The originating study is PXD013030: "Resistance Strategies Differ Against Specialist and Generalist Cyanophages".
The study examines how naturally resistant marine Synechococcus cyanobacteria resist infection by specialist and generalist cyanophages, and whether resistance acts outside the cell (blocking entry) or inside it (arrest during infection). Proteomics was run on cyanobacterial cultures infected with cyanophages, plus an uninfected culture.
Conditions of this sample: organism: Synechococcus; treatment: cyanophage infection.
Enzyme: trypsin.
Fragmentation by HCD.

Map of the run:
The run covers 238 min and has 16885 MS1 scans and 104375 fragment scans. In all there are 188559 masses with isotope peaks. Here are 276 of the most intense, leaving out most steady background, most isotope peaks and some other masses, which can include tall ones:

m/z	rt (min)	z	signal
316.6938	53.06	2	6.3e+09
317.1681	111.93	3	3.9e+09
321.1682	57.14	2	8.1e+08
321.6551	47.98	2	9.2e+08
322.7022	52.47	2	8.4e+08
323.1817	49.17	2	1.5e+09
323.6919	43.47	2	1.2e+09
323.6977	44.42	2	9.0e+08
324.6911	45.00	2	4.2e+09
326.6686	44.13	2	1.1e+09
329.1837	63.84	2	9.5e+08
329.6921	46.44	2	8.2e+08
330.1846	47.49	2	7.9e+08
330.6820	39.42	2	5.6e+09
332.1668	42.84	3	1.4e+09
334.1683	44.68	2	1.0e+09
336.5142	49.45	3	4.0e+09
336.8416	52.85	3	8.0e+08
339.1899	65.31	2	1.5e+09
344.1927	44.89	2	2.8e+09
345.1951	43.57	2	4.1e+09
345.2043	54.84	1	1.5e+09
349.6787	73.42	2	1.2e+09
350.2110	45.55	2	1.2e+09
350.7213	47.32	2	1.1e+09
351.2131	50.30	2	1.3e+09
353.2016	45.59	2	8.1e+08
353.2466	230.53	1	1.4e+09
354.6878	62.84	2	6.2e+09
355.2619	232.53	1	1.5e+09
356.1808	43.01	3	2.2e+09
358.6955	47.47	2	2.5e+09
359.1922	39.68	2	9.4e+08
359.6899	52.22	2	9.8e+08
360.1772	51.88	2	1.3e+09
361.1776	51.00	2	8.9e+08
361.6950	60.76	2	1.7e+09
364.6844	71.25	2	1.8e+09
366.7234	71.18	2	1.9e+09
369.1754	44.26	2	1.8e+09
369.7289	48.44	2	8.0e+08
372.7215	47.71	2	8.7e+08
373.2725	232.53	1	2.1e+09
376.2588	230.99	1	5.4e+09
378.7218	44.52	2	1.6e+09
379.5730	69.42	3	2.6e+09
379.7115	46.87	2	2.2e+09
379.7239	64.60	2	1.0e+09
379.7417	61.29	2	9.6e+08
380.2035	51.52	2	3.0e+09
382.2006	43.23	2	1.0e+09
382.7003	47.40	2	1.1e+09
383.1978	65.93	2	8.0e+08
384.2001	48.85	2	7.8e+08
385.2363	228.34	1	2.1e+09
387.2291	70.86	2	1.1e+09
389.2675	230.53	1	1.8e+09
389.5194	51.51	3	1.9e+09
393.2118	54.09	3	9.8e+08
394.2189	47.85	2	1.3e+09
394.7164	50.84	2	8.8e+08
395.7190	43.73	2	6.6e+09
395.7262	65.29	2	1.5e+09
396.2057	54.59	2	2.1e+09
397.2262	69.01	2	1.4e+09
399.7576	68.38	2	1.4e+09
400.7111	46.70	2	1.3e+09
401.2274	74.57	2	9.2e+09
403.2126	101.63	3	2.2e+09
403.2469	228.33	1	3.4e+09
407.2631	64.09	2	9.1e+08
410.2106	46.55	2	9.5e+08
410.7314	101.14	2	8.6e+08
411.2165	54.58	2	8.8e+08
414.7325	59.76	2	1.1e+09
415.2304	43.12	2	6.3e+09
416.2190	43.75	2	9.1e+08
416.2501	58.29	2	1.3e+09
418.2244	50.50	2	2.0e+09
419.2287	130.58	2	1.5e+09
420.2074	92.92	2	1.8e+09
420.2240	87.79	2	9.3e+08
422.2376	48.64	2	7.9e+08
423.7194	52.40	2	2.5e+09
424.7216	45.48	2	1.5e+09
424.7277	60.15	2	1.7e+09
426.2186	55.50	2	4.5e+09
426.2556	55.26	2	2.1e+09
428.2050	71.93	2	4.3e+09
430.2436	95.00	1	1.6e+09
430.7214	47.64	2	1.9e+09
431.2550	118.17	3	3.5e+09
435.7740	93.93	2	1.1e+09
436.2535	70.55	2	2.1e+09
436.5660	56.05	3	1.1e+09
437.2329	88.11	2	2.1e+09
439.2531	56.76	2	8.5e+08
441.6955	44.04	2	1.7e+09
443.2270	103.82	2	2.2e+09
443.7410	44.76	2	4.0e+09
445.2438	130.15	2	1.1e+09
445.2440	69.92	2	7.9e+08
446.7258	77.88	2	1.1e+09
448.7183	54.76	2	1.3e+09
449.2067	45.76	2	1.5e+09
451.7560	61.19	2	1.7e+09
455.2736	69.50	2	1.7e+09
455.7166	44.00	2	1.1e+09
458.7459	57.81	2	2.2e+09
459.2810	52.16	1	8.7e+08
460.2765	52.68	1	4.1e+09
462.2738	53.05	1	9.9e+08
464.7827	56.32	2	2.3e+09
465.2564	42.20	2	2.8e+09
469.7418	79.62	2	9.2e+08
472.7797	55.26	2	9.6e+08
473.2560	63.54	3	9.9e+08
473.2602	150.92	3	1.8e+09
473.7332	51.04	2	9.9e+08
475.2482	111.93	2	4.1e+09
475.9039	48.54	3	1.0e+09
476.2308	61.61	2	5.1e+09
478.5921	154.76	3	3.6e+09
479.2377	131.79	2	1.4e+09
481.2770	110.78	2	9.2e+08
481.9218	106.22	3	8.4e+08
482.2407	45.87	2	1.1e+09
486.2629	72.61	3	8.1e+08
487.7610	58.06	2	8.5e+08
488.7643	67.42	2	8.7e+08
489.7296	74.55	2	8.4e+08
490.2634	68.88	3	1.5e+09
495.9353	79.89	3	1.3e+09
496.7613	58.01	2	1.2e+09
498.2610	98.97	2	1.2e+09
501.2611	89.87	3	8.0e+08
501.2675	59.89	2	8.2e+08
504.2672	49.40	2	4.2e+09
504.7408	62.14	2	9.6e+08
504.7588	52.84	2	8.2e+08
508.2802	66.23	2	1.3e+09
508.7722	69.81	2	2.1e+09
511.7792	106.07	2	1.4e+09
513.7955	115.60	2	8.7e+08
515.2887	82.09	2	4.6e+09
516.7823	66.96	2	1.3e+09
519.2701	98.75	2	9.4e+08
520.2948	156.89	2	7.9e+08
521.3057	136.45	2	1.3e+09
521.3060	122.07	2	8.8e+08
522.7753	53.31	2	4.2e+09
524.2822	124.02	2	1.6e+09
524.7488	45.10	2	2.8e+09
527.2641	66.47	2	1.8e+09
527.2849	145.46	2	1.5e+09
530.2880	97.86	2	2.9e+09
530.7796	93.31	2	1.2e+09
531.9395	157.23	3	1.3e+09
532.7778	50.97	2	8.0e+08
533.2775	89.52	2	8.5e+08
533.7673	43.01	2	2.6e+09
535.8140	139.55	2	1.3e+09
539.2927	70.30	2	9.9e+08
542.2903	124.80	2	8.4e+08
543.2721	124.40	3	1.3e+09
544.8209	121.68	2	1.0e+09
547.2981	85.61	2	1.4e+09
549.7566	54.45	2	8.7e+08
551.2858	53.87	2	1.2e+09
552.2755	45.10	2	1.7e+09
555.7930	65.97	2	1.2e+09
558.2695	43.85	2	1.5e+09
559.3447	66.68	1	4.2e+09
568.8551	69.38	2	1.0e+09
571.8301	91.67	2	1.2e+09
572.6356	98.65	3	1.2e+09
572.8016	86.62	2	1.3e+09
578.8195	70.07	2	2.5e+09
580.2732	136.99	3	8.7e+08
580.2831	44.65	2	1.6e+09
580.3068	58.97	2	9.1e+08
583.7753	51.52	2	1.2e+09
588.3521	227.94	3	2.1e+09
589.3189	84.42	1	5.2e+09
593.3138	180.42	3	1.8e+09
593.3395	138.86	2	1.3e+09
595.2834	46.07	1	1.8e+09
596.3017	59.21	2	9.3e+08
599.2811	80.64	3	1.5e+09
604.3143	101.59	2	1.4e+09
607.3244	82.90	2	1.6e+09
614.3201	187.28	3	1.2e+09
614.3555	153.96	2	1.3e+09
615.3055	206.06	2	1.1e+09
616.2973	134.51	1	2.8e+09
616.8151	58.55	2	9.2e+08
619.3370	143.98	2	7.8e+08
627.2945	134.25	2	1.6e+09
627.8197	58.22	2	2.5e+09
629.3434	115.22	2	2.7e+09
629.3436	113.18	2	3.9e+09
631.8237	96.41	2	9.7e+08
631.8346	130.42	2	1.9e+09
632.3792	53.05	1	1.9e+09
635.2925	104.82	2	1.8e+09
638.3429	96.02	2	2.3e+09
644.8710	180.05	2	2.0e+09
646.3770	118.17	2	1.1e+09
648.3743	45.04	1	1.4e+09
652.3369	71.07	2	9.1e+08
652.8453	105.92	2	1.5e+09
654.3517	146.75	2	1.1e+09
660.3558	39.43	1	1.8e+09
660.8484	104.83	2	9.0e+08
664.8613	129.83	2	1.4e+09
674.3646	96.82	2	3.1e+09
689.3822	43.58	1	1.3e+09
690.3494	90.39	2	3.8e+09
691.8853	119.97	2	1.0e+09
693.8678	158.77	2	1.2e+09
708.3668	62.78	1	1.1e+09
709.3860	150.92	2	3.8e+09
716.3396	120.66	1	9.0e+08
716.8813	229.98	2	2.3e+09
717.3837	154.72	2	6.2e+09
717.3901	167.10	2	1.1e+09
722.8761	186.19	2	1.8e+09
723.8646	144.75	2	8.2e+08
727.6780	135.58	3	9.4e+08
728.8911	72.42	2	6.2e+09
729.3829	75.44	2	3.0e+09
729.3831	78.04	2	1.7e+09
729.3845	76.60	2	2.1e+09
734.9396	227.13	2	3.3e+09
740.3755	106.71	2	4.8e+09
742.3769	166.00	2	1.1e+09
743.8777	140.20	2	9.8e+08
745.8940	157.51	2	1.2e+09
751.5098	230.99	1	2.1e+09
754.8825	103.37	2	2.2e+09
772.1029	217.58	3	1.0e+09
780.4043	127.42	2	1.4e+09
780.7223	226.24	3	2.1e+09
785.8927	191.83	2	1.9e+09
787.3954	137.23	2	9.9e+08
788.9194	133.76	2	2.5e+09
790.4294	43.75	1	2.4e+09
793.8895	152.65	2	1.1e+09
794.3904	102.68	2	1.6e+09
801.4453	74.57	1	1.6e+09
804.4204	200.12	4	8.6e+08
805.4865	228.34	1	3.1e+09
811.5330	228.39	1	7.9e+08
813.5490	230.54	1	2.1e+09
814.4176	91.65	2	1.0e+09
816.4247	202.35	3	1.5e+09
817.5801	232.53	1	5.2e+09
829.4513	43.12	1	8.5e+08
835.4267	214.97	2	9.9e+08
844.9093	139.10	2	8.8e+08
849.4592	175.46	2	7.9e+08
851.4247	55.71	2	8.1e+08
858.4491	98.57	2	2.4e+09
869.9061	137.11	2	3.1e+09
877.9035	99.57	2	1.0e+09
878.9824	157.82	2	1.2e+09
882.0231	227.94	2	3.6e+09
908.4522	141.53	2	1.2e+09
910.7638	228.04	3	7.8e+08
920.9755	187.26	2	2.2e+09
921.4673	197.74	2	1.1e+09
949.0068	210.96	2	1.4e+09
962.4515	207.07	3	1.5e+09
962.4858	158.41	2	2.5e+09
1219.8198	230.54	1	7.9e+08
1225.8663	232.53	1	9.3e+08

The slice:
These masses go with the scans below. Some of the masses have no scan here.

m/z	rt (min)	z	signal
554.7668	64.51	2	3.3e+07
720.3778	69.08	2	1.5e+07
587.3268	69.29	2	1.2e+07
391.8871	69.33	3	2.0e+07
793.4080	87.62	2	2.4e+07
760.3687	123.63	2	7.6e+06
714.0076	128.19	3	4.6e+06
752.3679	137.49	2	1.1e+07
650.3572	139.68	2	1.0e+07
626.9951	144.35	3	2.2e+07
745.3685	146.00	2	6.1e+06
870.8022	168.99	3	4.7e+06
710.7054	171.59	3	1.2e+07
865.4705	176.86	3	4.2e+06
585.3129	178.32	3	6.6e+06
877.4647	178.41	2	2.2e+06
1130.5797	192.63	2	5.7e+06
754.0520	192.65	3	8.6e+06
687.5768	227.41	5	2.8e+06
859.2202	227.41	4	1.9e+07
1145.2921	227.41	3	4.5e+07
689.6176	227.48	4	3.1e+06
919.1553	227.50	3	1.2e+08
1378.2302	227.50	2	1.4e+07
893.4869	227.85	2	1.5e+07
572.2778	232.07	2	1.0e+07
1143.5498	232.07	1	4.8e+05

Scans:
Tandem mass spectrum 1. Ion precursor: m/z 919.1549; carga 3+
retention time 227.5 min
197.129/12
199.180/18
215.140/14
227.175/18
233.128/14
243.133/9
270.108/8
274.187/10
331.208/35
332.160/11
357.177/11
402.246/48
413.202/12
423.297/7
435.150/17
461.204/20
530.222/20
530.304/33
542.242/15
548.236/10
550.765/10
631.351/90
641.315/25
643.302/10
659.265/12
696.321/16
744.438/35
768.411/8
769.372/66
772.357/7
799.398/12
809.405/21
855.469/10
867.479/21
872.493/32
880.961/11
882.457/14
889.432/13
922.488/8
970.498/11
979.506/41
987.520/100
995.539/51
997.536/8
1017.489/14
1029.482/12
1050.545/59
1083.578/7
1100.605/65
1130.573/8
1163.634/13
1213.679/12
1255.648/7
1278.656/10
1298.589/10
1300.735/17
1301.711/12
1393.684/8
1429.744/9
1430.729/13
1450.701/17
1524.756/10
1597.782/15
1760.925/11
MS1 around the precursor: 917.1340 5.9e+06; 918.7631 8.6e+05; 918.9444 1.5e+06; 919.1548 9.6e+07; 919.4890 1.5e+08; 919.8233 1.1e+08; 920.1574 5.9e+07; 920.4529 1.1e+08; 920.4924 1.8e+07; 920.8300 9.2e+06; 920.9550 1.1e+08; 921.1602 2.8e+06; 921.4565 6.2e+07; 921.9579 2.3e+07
Identified fragments:
y2 274.19
y3 331.21
y4 402.25
y5 530.30
y6 631.35
y7 744.44
y8 872.49
y9 987.52
y10 1100.61
y11 1213.68
y16 1760.93
y16^2+ 880.96
b2 227.18
b4 423.30
b7 768.41
b8 867.48
b9 995.54
b11 1255.65
y8-NH3 855.47
y9-NH3 970.50
y10-NH3 1083.58
b14-H2O 1524.76
a2 199.18
internal PV 197.13
internal LT 215.14
internal PYA 332.16
internal EVQ 357.18
internal PVTD 413.20
internal PYAE 461.20
internal PVTDE 542.24
internal PYAES 548.24
internal PVTDEV 641.32
Ranking:
- LLPVTDEVQPYAESLLDQLTQAGVR	0.99

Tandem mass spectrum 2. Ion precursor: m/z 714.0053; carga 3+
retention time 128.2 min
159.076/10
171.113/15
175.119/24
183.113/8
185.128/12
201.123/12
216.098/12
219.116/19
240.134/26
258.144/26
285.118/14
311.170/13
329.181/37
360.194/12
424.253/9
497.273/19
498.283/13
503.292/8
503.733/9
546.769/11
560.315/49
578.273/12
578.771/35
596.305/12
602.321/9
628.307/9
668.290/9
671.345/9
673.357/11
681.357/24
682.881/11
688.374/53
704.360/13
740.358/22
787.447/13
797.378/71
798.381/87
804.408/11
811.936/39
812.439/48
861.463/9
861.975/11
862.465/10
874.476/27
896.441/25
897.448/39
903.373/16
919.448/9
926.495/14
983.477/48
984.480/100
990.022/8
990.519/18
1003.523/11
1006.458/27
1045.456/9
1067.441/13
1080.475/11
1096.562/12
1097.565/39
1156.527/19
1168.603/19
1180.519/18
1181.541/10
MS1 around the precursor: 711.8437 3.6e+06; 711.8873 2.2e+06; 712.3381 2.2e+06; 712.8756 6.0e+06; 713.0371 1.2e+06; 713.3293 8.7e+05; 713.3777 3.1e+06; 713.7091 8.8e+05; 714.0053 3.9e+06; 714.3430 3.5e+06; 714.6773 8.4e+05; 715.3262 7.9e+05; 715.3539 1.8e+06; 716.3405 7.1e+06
Identified fragments:
y1 175.12
y4 503.29
y5 560.32
y6 688.37
y7 787.45
y8 874.48
y9 1003.52
b2 159.08
b8 804.41
b10 1006.46
b10^2+ 503.73
y6-NH3 671.35
b13-H2O^2+ 668.29
Ranking:
- SASRFPSASDMESVQGSIQR	0.99

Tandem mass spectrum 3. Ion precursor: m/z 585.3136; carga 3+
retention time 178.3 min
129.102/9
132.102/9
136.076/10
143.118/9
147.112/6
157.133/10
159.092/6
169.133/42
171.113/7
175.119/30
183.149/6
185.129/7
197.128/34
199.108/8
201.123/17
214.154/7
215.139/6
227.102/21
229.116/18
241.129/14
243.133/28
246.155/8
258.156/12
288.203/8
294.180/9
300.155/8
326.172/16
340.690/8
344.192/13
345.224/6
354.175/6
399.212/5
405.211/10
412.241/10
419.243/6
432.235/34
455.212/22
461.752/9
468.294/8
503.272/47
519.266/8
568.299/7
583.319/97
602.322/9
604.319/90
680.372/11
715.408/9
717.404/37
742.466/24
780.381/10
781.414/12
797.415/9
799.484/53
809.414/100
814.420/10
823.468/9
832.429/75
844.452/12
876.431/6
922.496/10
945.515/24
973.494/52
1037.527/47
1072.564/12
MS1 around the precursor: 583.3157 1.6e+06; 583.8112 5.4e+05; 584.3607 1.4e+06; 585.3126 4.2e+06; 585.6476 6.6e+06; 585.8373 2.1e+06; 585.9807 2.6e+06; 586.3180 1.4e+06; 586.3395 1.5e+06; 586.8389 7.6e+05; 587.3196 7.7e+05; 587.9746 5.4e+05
Identified fragments:
y1 175.12
y2 246.16
y3 432.24
y4 503.27
y5 604.32
y6 717.40
y7 832.43
y8 945.52
b2 258.16
b4 468.29
b5 583.32
b6 680.37
b6^2+ 340.69
b7 809.41
b7^2+ 405.21
b8 922.50
b8^2+ 461.75
b9 1037.53
b9^2+ 519.27
y7-H2O 814.42
b2-NH3 241.13
internal LT-H2O 197.13
internal PE-CO 199.11
internal LD-CO 201.12
internal LT 215.14
internal PE 227.10
internal LD 229.12
internal EI 243.13
internal PLD 326.17
internal LDPE 455.21
internal PEIDL 568.30
imm W 159.09
Ranking:
- TRPLDPEIDLTAWAR	0.99

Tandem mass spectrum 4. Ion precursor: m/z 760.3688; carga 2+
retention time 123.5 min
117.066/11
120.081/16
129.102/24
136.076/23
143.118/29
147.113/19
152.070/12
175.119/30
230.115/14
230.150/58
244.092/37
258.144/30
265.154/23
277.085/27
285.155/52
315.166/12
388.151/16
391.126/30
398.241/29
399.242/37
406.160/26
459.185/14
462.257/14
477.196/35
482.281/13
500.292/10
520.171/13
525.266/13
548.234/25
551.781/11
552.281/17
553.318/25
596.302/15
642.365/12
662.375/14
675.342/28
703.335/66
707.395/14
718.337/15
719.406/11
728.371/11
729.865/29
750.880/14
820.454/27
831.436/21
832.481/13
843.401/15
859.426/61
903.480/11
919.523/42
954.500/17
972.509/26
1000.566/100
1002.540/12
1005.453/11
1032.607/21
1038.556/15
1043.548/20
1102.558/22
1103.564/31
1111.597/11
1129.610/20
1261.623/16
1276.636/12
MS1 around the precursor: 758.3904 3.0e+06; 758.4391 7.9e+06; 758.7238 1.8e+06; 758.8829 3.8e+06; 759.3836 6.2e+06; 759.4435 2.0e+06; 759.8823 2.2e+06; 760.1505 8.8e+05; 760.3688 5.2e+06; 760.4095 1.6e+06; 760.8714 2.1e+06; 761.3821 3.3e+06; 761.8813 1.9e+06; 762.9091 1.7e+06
Identified fragments:
y1 147.11
y4 462.26
y6 662.38
y8 832.48
y10 1000.57
y11 1129.61
y12 1276.64
b2 244.09
b3 391.13
b4 520.17
y1-H2O 129.10
y11-H2O 1111.60
precursor-CH4SO^2+ 728.37
Ranking:
- DQM(+15.99)EPAGLTVSDLK	0.99

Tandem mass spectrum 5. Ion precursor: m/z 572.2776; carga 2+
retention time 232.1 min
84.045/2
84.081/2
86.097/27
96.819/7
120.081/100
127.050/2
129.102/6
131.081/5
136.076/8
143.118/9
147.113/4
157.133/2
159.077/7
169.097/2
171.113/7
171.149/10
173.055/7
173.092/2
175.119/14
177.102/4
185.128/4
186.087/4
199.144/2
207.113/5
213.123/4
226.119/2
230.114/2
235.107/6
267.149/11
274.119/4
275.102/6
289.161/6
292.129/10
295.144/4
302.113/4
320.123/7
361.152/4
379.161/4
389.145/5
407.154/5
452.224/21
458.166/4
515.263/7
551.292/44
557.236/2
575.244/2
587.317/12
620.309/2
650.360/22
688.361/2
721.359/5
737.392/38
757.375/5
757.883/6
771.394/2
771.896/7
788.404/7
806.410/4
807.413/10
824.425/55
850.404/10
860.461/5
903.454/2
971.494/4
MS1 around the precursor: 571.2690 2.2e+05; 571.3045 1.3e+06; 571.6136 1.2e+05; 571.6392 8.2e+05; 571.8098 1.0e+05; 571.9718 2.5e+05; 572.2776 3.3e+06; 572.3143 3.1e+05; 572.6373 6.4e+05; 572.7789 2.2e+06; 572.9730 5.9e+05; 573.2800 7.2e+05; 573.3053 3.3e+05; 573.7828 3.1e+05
Identified fragments:
y1 175.12
y2 289.16
y3 452.22
y4 551.29
y5 650.36
y6 737.39
y7 824.43
y8 971.49
b2 173.06
b3 320.12
b4 407.15
y7-H2O 806.41
b3-H2O 302.11
b4-H2O 389.15
b6-H2O 575.24
a3 292.13
a4 379.16
internal VV-CO 171.15
internal VV 199.14
internal FS-CO 207.11
internal FS 235.11
imm F 120.08
imm Y 136.08
Ranking:
- N(+0.98)GFSSVVYNR	0.99

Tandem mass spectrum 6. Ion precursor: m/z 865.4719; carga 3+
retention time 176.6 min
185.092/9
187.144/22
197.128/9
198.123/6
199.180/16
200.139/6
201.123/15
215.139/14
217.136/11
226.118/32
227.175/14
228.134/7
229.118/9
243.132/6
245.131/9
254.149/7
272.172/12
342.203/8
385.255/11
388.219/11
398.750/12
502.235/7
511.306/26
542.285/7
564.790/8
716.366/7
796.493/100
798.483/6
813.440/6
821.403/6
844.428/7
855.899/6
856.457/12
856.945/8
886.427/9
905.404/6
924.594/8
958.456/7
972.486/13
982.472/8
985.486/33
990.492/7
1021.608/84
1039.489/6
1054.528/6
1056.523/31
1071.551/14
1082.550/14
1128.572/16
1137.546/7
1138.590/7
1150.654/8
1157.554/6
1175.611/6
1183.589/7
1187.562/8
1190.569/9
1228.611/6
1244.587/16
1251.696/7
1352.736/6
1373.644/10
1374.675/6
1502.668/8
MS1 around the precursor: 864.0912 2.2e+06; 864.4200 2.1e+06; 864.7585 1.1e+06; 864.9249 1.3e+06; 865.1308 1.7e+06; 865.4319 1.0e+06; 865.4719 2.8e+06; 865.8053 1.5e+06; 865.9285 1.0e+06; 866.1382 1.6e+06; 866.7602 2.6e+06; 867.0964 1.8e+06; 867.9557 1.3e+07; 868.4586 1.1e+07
Identified fragments:
y7 796.49
y7^2+ 398.75
y9 1021.61
y9^2+ 511.31
y10 1150.65
y11 1251.70
y12 1352.74
b2 245.13
b5 502.24
b7 716.37
b8 844.43
b9 972.49
b10 1071.55
b11 1128.57
b10-NH3 1054.53
a2 217.14
internal TL-CO 187.14
internal TL-H2O 197.13
internal PQ-CO 198.12
internal QV-CO 200.14
internal TL 215.14
internal PQ 226.12
internal QV 228.13
Ranking:
- LMAGETLQQVGLTTEPQPPLQTIK picked at isotope +1	0.99

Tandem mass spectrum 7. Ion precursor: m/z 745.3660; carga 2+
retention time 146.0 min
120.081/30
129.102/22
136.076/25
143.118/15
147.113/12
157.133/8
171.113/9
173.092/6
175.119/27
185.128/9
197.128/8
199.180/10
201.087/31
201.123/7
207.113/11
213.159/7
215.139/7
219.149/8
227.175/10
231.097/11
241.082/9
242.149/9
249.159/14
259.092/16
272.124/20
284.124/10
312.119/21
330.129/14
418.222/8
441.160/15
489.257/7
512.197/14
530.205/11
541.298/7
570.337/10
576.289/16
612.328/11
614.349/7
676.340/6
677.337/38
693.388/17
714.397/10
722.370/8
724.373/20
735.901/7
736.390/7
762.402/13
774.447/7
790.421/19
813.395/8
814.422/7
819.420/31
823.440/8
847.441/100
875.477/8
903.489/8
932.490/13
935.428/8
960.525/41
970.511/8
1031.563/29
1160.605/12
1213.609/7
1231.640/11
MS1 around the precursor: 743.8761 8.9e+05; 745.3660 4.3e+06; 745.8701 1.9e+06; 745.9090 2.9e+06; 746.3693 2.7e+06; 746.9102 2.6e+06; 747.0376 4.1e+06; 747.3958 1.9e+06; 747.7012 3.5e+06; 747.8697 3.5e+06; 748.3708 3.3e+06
Identified fragments:
y1 175.12
y3 418.22
y4 489.26
y5 576.29
y6 677.34
y7 790.42
y8 847.44
y9 960.53
y10 1031.56
y11 1160.61
y12 1231.64
b2 259.09
b3 330.13
b5 530.21
b8 813.40
b2-H2O 241.08
b3-H2O 312.12
b4-H2O 441.16
b5-H2O 512.20
a2 231.10
internal LG-CO 143.12
internal AL-CO 157.13
internal LG 171.11
internal EA-CO 173.09
internal AL 185.13
internal LT-H2O 197.13
internal EA 201.09
internal LT 215.14
internal ALG 242.15
internal AEA 272.12
Ranking:
- EEAEALGLTSAGWR	0.99

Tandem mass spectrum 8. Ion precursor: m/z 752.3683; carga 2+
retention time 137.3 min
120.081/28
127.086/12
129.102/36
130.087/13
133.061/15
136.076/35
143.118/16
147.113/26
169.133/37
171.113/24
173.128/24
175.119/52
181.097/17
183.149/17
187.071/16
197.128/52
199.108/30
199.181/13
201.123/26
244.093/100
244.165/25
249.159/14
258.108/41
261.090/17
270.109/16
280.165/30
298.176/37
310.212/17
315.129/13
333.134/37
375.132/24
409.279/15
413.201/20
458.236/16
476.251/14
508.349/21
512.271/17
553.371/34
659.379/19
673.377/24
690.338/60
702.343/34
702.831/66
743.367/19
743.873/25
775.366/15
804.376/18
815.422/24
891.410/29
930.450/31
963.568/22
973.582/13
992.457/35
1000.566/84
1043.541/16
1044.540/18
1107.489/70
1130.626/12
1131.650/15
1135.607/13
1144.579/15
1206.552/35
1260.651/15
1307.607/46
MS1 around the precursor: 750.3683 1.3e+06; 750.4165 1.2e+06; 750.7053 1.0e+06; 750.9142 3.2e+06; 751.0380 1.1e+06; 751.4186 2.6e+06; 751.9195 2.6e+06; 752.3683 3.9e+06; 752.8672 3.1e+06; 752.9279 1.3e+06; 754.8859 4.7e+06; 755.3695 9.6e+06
Against scan 4, the neutral mass is about 16.00 Da lighter. Recurring here: scan 4's b2, y1 and y10. Shifted by that mass: that scan's b3 to 375.13, y12 to 1260.65.
Identified fragments:
y1 147.11
y10 1000.57
y12 1260.65
b2 244.09
b3 375.13
y1-H2O 129.10
y1-NH3 130.09
precursor-H2O^2+ 743.37
precursor-H2O^2+ 13C 743.87
Ranking:
- DQMEPAGLTVSDLK	0.90

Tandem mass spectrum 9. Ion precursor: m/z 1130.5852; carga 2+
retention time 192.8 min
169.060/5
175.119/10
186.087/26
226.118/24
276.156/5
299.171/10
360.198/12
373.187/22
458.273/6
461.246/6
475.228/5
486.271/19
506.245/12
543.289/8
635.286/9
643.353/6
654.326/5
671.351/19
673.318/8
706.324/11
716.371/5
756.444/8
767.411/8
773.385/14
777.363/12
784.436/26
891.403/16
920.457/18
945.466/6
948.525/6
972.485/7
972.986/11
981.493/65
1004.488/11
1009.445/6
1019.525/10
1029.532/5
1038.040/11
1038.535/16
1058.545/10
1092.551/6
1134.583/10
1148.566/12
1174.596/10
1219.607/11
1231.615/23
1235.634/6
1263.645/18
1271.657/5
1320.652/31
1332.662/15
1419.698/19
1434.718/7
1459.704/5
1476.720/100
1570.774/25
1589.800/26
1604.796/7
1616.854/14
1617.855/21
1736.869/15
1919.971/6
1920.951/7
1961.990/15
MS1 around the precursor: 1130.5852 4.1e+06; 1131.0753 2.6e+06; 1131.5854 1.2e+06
Identified fragments:
y2 276.16
y4 506.25
y5 635.29
y6 706.32
y7 777.36
y8 891.40
y9 1004.49
y11 1174.60
y12 1231.62
y13 1332.66
y14 1419.70
y15 1476.72
y16 1589.80
y17 1736.87
y19 1961.99
y19^2+ 981.49
y20^2+ 1038.04
b2 186.09
b3 299.17
b6 671.35
b7 784.44
b10 1029.53
y19-H2O^2+ 972.49
y19-NH3^2+ 972.99
b2-NH3 169.06
b6-NH3 654.33
b7-NH3 767.41
a6 643.35
a7 756.44
internal PQ 226.12
internal PQF 373.19
internal LPQF 486.27
internal PQFIG 543.29
y20^2+ 13C 1038.54
Ranking:
- GQLPQFIGSTGGLLNAAETEEK	0.90

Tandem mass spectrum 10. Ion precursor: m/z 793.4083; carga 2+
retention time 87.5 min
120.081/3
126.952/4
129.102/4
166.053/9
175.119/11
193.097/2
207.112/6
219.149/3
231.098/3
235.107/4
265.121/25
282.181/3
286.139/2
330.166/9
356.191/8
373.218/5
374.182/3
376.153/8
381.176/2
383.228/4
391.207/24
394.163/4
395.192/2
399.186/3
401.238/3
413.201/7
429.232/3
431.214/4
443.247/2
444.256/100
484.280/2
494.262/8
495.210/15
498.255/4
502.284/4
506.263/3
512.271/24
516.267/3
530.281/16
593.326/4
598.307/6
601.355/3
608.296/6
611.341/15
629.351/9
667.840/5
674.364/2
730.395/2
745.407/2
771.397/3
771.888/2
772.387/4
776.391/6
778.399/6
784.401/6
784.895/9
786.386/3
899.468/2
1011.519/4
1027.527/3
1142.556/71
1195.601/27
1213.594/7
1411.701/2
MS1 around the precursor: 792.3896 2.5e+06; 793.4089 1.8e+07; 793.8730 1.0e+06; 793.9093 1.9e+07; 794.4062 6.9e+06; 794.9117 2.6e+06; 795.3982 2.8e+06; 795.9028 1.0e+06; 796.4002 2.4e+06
Identified fragments:
y1 175.12
y3 373.22
y4 444.26
y9 1011.52
y9^2+ 506.26
y11 1195.60
y11^2+ 598.31
b2 235.11
b3 391.21
b7 786.39
b8 899.47
b9 1027.53
b10 1142.56
b11 1213.59
b13 1411.70
y3-NH3 356.19
y12-NH3^2+ 667.84
b3-NH3 374.18
a2 207.11
precursor-H2O^2+ 784.40
precursor-NH3^2+ 784.90
imm F 120.08
Ranking:
- SFRPSPNLQDAPTR	0.99

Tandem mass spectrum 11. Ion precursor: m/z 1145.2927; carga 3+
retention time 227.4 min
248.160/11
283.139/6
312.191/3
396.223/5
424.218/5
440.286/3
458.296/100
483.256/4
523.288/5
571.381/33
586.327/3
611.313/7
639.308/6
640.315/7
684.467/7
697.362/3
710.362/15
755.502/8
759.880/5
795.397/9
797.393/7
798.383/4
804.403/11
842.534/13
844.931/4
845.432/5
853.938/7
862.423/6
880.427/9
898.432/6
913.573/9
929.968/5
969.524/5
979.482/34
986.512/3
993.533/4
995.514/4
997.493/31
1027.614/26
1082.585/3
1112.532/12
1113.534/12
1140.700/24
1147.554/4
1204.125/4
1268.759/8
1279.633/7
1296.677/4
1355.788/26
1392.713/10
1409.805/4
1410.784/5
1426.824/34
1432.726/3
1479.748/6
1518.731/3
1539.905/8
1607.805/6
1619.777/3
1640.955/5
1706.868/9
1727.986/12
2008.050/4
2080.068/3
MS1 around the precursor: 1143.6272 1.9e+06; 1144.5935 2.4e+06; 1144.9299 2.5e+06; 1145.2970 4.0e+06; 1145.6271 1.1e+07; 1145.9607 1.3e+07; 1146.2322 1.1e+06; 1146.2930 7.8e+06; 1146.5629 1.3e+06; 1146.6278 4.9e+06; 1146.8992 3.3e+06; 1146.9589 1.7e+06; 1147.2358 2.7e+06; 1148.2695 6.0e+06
Identified fragments:
y2 248.16
y4 458.30
y5 571.38
y6 684.47
y7 755.50
y8 842.53
y9 913.57
y10 1027.61
y11 1140.70
y12 1268.76
y13 1355.79
y14 1426.82
y15 1539.91
y16 1640.96
y17 1727.99
b6 639.31
b9 898.43
b10 997.49
b13 1279.63
b13^2+ 640.32
b14 1392.71
b15 1479.75
b17 1607.81
b17^2+ 804.40
b18 1706.87
b18^2+ 853.94
b21 2008.05
b25^2+ 1204.13
b27^2+ 1296.68
y4-H2O 440.29
y14-NH3 1409.81
b10-H2O 979.48
b16-H2O^2+ 759.88
b17-H2O^2+ 795.40
b18-H2O^2+ 844.93
b18-NH3^2+ 845.43
b21-H2O^2+ 995.51
a6 611.31
internal PNA 283.14
internal PLT 312.19
internal PNAL 396.22
internal PNALS 483.26
Ranking:
- SVDSHLASTVPNALSGAVSTIASQLNASAILPLTK	0.99

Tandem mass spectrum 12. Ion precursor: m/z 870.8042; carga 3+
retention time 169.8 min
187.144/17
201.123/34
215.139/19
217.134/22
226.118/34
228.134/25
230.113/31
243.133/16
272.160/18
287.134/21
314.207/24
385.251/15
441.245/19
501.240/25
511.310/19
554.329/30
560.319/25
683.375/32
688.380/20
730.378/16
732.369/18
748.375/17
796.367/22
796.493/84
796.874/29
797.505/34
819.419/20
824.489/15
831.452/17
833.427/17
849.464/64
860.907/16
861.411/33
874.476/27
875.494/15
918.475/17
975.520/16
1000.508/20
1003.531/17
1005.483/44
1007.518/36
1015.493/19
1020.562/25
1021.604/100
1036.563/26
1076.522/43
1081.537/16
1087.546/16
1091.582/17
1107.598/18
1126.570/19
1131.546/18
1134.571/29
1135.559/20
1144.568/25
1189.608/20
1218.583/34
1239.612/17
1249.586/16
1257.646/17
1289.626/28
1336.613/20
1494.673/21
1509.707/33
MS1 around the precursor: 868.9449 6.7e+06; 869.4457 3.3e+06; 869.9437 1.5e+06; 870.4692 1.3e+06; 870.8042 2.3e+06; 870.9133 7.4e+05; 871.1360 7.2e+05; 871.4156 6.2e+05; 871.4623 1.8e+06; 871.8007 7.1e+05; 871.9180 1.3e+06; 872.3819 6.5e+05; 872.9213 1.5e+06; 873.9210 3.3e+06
Identified fragments:
y7 796.49
y9 1021.60
y9^2+ 511.31
y16^2+ 875.49
b7 732.37
b10 1087.55
b11 1144.57
b12 1257.65
b11-H2O 1126.57
Ranking:
- LM(+15.99)AGETLQQVGLTTEPQPPLQTIK picked at isotope +1	0.45

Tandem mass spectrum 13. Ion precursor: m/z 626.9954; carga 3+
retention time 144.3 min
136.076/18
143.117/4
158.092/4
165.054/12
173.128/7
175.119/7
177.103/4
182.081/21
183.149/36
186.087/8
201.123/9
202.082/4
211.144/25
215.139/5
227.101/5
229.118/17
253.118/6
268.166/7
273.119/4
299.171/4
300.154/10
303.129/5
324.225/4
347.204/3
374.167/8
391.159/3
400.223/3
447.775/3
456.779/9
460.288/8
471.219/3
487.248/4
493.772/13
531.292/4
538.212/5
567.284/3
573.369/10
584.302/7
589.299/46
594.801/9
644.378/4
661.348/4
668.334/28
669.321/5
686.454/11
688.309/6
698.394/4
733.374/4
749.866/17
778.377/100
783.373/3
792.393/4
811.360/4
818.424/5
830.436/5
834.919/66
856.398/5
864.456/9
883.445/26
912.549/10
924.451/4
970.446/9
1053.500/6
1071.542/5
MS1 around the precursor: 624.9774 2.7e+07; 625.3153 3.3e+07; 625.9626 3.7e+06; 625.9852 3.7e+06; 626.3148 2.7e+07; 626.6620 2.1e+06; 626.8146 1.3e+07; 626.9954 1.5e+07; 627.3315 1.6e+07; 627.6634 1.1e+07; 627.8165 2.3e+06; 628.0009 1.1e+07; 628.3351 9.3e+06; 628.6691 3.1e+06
Identified fragments:
y1 175.12
y8 830.44
y9^2+ 493.77
y11^2+ 594.80
y12^2+ 668.33
y13^2+ 749.87
y14^2+ 778.38
y15^2+ 834.92
y16^2+ 883.45
y16^3+ 589.30
b2 211.14
b3 324.23
y1-NH3 158.09
a2 183.15
internal EV-CO 201.12
internal EV 229.12
internal PLG 268.17
imm Y 136.08
Ranking:
- LPLGYFSDRPVGEVSSR	0.99

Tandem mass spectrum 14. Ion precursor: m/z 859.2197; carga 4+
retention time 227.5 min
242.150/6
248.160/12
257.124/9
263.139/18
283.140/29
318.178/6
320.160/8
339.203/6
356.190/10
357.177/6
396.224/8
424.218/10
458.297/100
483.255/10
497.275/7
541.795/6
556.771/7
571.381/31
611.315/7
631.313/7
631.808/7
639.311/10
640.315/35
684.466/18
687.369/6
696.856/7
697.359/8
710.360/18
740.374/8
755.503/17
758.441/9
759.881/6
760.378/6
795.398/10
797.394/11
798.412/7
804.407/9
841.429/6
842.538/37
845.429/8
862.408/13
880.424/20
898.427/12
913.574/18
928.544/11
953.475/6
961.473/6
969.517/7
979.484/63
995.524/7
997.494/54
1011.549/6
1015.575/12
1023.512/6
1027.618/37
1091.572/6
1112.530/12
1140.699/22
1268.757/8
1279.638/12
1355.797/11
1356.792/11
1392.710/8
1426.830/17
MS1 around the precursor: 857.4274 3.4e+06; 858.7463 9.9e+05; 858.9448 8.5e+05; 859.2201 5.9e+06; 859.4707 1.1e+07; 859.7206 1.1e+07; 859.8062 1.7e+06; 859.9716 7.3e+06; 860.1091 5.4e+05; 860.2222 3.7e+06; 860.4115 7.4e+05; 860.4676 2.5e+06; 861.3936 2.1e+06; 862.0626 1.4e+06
The same neutral mass as scan 11, at another charge and at about the same time. Shared peaks include scan 11's y7, y8, y9, y10, y11, y12, y13 and y14.
Identified fragments:
y2 248.16
y4 458.30
y5 571.38
y6 684.47
y7 755.50
y8 842.54
y9 913.57
y10 1027.62
y11 1140.70
y12 1268.76
y13 1355.80
y14 1426.83
b6 639.31
b6^2+ 320.16
b9 898.43
b10 997.49
b13 1279.64
b13^2+ 640.32
b14 1392.71
b14^2+ 696.86
b15^2+ 740.37
b17^2+ 804.41
b9-H2O 880.42
b10-H2O 979.48
b13-H2O^2+ 631.31
b13-NH3^2+ 631.81
b16-H2O^2+ 759.88
b16-NH3^2+ 760.38
b17-H2O^2+ 795.40
b18-NH3^2+ 845.43
b21-H2O^2+ 995.52
a6 611.32
internal QL 242.15
internal PNA 283.14
internal PNAL 396.22
internal PNALS 483.26
b14^2+ 13C 697.36
y13 13C 1356.79
Ranking:
- SVDSHLASTVPNALSGAVSTIASQLNASAILPLTK	0.99
Likely interfering peptide: ANAVPIQLPIGAEGDLSGIIDLVGNK (3+, m/z 858.81): b3 257.12, y3 318.18, y7 758.44, y9 928.54, y10 1015.58

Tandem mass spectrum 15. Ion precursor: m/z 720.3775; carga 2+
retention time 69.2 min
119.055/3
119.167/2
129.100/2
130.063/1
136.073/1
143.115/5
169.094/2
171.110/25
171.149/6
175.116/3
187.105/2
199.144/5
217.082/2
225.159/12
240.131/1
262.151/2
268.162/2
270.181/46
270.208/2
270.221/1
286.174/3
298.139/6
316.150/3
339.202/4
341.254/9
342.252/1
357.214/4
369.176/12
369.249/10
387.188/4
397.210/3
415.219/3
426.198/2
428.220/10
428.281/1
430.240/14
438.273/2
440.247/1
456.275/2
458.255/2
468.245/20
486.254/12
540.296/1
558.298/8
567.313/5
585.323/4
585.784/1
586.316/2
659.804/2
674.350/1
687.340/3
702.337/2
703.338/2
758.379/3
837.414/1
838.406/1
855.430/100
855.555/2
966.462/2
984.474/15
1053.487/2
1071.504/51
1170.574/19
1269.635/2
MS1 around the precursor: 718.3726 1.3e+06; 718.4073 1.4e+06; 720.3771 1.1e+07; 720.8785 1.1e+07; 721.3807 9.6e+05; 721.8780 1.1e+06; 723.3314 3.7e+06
Identified fragments:
y1 175.12
y2 262.15
y4 430.24
y5 558.30
y6 687.34
y7 758.38
y8 855.43
y8^2+ 428.22
y9 984.47
y10 1071.50
y11 1170.57
y11^2+ 585.78
y12 1269.64
b2 171.11
b3 270.18
b4 369.25
b5 456.28
b6 585.32
y8-H2O 837.41
y8-NH3 838.41
y9-H2O 966.46
y10-H2O 1053.49
b5-H2O 438.27
b6-H2O 567.31
a2 143.12
a4 341.25
internal VV-CO 171.15
internal VV 199.14
internal SE 217.08
internal VVS 286.17
internal EPA 298.14
internal VSE 316.15
internal AVVS 357.21
internal VVSE 415.22
internal PAEQ 426.20
Ranking:
- VAVVSEPAEQPASR	0.99

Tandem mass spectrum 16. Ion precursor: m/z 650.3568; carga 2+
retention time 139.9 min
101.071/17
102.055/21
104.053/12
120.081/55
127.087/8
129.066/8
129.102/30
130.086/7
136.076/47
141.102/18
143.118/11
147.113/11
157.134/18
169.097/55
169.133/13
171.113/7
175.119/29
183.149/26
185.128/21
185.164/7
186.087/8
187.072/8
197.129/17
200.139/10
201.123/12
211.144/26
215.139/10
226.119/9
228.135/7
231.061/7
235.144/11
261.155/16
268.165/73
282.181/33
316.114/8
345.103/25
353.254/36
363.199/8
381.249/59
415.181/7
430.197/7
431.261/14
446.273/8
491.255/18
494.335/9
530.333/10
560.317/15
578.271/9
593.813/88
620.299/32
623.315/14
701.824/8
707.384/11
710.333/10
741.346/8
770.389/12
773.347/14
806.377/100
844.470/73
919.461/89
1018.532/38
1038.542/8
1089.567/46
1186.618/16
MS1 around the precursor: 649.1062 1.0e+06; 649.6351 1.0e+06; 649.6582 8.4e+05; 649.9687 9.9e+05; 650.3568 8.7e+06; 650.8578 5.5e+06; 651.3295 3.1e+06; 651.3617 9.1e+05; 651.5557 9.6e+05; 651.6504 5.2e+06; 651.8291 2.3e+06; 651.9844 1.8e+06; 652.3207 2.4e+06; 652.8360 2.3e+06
Identified fragments:
y1 175.12
y3 363.20
y4 491.26
y5 620.30
y6 806.38
y7 919.46
y8 1018.53
y9 1089.57
y10 1186.62
y10^2+ 593.81
b2 211.14
b3 282.18
b4 381.25
b5 494.34
a2 183.15
a4 353.25
internal PA-CO 141.10
internal AV-CO 143.12
internal PA 169.10
internal AV 171.11
internal PAV 268.17
imm Q 101.07
imm E 102.06
Ranking:
- IPAVIWEQSTR	0.99

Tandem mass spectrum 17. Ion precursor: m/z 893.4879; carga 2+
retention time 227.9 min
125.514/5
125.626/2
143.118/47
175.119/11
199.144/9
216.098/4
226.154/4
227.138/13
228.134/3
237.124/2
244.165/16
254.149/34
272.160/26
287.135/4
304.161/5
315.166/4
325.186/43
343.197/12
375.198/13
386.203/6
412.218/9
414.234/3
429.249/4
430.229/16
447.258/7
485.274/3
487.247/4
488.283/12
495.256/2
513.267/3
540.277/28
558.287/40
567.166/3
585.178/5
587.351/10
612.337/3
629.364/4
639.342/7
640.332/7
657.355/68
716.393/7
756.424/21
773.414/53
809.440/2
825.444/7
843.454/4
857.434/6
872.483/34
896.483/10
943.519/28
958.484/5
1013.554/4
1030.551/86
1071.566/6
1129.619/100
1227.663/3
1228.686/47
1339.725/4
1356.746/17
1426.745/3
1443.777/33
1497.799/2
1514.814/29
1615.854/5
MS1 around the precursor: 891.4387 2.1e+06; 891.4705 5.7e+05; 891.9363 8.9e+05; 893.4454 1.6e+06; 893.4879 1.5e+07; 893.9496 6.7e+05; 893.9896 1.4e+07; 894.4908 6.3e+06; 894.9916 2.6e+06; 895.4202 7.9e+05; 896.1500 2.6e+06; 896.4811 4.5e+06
Identified fragments:
y1 175.12
y2 304.16
y3 375.20
y4 488.28
y5 587.35
y6 716.39
y7 773.41
y8 872.48
y9 943.52
y10 1030.55
y11 1129.62
y12 1228.69
y13 1356.75
y14 1443.78
y15 1514.81
y16 1615.85
b2 272.16
b3 343.20
b4 430.23
b5 558.29
b6 657.36
b7 756.42
b8 843.45
b10 1013.55
y2-NH3 287.14
y13-NH3 1339.73
y14-NH3 1426.75
y15-NH3 1497.80
b2-H2O 254.15
b3-H2O 325.19
b4-H2O 412.22
b5-H2O 540.28
b6-H2O 639.34
b6-NH3 640.33
b8-H2O 825.44
b9-H2O 896.48
a1 143.12
a2 244.17
a6 629.36
internal VV 199.14
internal SQ 216.10
internal QV 228.13
internal SQV 315.17
internal ASQV 386.20
internal SQVV 414.23
Ranking:
- (+57.02)-LTASQVVSAVGEVLAER	0.80

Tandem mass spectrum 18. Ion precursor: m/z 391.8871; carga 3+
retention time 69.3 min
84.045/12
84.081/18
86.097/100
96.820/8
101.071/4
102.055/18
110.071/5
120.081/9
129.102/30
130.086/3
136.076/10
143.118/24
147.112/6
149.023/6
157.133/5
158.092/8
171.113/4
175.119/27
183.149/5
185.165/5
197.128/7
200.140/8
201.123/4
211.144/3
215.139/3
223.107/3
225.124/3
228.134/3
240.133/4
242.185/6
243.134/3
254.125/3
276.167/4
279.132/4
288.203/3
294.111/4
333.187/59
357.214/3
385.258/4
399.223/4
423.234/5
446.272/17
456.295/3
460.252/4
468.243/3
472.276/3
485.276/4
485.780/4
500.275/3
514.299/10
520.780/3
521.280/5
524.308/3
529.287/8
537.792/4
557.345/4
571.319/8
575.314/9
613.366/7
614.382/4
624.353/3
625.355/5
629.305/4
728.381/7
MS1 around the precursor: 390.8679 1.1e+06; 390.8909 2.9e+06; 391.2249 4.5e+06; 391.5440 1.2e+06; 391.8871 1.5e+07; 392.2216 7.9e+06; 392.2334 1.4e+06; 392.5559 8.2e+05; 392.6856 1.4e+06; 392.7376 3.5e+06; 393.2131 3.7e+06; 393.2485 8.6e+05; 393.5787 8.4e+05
Identified fragments:
y1 175.12
y2 276.17
y3 333.19
y4 446.27
y5 575.31
y9^2+ 537.79
b3 357.21
b6 728.38
b9^2+ 500.28
y1-NH3 158.09
b2-NH3 211.14
internal IG-CO 143.12
internal IG 171.11
internal EL-CO 215.14
internal EL-H2O 225.12
internal EL 243.13
imm E-H2O 84.05
imm K-NH3 84.08
imm L/I 86.10
imm E 102.06
Ranking:
- VKELEEIGTR	0.99

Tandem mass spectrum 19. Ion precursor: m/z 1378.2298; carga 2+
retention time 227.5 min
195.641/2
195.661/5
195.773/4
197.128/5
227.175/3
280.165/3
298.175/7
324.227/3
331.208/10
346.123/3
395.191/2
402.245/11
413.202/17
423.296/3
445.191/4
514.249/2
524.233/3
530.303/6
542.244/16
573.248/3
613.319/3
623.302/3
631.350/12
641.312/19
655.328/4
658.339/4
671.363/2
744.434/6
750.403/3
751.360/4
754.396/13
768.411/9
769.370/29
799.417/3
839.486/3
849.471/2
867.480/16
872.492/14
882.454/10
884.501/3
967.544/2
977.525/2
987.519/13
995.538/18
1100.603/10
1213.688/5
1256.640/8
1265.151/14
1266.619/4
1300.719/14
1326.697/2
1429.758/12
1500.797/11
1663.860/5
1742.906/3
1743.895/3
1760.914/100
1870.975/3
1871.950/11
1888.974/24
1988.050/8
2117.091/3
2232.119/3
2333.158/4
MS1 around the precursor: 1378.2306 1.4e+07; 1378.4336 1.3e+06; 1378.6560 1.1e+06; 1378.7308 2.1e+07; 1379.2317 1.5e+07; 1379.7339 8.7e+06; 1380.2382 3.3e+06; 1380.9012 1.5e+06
The same neutral mass as scan 1, in a different charge state and at about the same time. Recurring here: that scan's y5, y6, y7, y8, y9, y10, y11 and y16.
Identified fragments:
y3 331.21
y4 402.25
y5 530.30
y6 631.35
y7 744.43
y8 872.49
y9 987.52
y10 1100.60
y11 1213.69
y12 1300.72
y13 1429.76
y14 1500.80
y15 1663.86
y16 1760.91
y17 1888.97
y18 1988.05
y19 2117.09
y20 2232.12
y21 2333.16
y23^2+ 1265.15
b2 227.18
b3 324.23
b4 423.30
b7 768.41
b8 867.48
b9 995.54
b12 1326.70
y16-H2O 1742.91
y16-NH3 1743.90
y17-H2O 1870.98
y17-NH3 1871.95
b7-H2O 750.40
b8-H2O 849.47
b9-H2O 977.53
a8 839.49
a9 967.54
internal PV 197.13
internal PVT-H2O 280.17
internal PVT 298.18
internal TDE 346.12
internal PVTD 413.20
internal VTDE 445.19
internal PVTDE 542.24
internal PVTDEV 641.31
Ranking:
- LLPVTDEVQPYAESLLDQLTQAGVR	0.99

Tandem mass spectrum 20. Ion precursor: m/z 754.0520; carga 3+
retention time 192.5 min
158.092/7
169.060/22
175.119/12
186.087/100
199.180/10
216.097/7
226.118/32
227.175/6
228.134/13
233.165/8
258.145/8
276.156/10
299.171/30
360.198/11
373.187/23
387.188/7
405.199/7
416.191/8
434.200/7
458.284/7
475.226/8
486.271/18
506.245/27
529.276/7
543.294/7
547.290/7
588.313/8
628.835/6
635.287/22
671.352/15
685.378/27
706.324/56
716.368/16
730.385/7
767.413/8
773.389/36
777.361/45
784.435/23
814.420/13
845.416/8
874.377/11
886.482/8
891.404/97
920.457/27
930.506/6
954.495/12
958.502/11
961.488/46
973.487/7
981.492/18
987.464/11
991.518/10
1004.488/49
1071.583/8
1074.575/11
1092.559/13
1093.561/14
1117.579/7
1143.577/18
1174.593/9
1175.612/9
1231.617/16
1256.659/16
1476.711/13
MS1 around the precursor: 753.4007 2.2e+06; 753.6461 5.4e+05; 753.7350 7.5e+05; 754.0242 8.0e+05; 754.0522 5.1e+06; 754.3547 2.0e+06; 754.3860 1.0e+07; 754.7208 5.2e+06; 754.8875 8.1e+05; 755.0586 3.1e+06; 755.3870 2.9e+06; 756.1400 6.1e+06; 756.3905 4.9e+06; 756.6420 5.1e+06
Same neutral mass as scan 9, in a different charge state and at about the same time. Shared peaks include scan 9's y6, y7, y8, y9, y11, y12, y15 and y19^2+.
Identified fragments:
y2 276.16
y3 405.20
y4 506.25
y5 635.29
y6 706.32
y7 777.36
y8 891.40
y9 1004.49
y10 1117.58
y11 1174.59
y12 1231.62
y15 1476.71
y19^2+ 981.49
b2 186.09
b3 299.17
b6 671.35
b7 784.44
b12 1143.58
b13 1256.66
y2-H2O 258.15
y3-H2O 387.19
y8-NH3 874.38
y9-NH3 987.46
b2-NH3 169.06
b7-NH3 767.41
a2 158.09
internal LL-CO 199.18
internal TGG 216.10
internal PQ 226.12
internal LL 227.18
internal LN 228.13
internal PQF 373.19
internal LPQF 486.27
internal PQFIG 543.29
Ranking:
- GQLPQFIGSTGGLLNAAETEEK	0.99

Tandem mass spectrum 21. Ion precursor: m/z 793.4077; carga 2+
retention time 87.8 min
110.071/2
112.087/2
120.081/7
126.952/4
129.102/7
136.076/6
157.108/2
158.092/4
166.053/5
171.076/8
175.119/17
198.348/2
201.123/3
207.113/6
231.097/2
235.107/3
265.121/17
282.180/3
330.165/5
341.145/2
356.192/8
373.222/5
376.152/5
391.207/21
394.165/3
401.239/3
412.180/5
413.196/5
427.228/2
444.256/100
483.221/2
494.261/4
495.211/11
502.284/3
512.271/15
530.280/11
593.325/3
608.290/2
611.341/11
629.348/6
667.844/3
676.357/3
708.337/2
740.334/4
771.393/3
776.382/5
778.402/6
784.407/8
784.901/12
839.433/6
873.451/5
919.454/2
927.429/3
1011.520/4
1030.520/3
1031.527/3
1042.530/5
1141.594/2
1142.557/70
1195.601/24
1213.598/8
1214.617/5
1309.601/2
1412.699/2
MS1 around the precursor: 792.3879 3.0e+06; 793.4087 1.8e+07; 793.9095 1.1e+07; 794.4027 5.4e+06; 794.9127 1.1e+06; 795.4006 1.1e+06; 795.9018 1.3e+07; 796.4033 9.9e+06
Same precursor as scan 10 and at about the same time. Shared peaks include scan 10's b3, b10, b11, y1, y3, y4, y9 and y11.
Identified fragments:
y1 175.12
y3 373.22
y4 444.26
y9 1011.52
y11 1195.60
y12^2+ 676.36
b2 235.11
b3 391.21
b10 1142.56
b11 1213.60
y1-H2O 157.11
y1-NH3 158.09
y3-NH3 356.19
y4-NH3 427.23
y12-NH3^2+ 667.84
a2 207.11
precursor-H2O^2+ 784.41
precursor-NH3^2+ 784.90
internal QDAP 412.18
imm R-NH3 112.09
imm F 120.08
Ranking:
- SFRPSPNLQDAPTR	0.90

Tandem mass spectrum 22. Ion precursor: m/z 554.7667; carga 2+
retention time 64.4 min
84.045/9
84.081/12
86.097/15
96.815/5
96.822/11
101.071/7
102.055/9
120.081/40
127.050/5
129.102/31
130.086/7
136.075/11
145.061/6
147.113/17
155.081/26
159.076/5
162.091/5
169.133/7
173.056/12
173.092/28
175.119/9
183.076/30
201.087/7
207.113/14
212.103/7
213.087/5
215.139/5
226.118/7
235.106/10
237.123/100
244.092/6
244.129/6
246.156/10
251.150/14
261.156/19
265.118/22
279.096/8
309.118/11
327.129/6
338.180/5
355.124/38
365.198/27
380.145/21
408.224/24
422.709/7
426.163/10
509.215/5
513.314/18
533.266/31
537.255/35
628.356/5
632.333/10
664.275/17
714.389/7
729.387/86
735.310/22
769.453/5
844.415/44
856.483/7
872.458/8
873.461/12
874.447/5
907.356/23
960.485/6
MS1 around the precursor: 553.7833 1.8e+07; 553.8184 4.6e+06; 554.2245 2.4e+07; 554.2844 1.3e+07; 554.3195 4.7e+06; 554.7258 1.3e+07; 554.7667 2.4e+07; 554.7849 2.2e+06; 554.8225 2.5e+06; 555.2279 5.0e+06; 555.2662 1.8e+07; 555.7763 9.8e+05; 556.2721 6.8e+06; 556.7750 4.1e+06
Identified fragments:
y1 175.12
y2 246.16
y5 533.27
y6 632.33
y7 729.39
y7^2+ 365.20
y8 844.42
y8^2+ 422.71
b2 265.12
b3 380.15
a2 237.12
imm E-H2O 84.05
imm E 102.06
imm Y 136.08
Ranking:
- TYDPVGTEAR	0.99

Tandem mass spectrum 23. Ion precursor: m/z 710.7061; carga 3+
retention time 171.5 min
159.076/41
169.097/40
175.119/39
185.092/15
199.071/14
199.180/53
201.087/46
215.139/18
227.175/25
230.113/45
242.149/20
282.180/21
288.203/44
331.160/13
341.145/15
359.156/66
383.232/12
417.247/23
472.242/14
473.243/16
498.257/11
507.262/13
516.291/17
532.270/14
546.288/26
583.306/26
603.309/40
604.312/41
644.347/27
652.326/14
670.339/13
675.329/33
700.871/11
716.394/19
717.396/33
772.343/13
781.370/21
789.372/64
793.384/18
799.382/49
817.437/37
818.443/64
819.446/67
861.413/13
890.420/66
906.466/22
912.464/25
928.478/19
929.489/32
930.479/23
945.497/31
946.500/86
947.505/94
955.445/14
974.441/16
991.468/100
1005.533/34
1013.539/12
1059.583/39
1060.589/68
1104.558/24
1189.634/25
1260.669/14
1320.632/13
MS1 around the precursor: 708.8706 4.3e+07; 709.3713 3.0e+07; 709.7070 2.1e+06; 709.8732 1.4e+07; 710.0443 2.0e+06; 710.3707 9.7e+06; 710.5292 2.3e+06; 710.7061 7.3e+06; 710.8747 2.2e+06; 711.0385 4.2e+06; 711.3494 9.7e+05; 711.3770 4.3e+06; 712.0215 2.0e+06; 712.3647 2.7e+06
Identified fragments:
y1 175.12
y2 288.20
y3 417.25
y4 546.29
y5 675.33
y6 789.37
y7 890.42
y8 991.47
y9 1104.56
y11 1320.63
b2 227.18
y6-NH3 772.34
y8-NH3 974.44
a2 199.18
internal LPA 282.18
internal PAITAE 583.31
Ranking:
- LLPAITAESEITTNEEEIR picked at isotope +1	0.99

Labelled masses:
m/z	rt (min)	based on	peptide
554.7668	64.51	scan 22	TYDPVGTEAR
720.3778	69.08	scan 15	VAVVSEPAEQPASR
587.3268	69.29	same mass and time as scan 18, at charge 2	VKELEEIGTR
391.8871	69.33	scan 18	VKELEEIGTR
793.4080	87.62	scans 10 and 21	SFRPSPNLQDAPTR
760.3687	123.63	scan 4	DQM(+15.99)EPAGLTVSDLK
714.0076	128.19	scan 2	SASRFPSASDMESVQGSIQR
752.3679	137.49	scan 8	DQMEPAGLTVSDLK
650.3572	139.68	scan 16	IPAVIWEQSTR
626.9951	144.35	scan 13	LPLGYFSDRPVGEVSSR
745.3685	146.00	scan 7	EEAEALGLTSAGWR
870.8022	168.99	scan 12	LM(+15.99)AGETLQQVGLTTEPQPPLQTIK picked at isotope +1 (only a guess)
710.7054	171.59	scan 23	LLPAITAESEITTNEEEIR picked at isotope +1
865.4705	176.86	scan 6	LMAGETLQQVGLTTEPQPPLQTIK picked at isotope +1
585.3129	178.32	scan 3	TRPLDPEIDLTAWAR
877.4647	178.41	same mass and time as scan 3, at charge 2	TRPLDPEIDLTAWAR
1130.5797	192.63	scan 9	GQLPQFIGSTGGLLNAAETEEK
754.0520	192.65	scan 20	GQLPQFIGSTGGLLNAAETEEK
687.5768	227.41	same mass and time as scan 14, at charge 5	SVDSHLASTVPNALSGAVSTIASQLNASAILPLTK
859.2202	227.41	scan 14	SVDSHLASTVPNALSGAVSTIASQLNASAILPLTK
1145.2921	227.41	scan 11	SVDSHLASTVPNALSGAVSTIASQLNASAILPLTK
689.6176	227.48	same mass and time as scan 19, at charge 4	LLPVTDEVQPYAESLLDQLTQAGVR
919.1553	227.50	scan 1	LLPVTDEVQPYAESLLDQLTQAGVR
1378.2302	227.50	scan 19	LLPVTDEVQPYAESLLDQLTQAGVR
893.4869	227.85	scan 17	(+57.02)-LTASQVVSAVGEVLAER (uncertain)
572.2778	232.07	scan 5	N(+0.98)GFSSVVYNR
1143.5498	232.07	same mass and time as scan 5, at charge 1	N(+0.98)GFSSVVYNR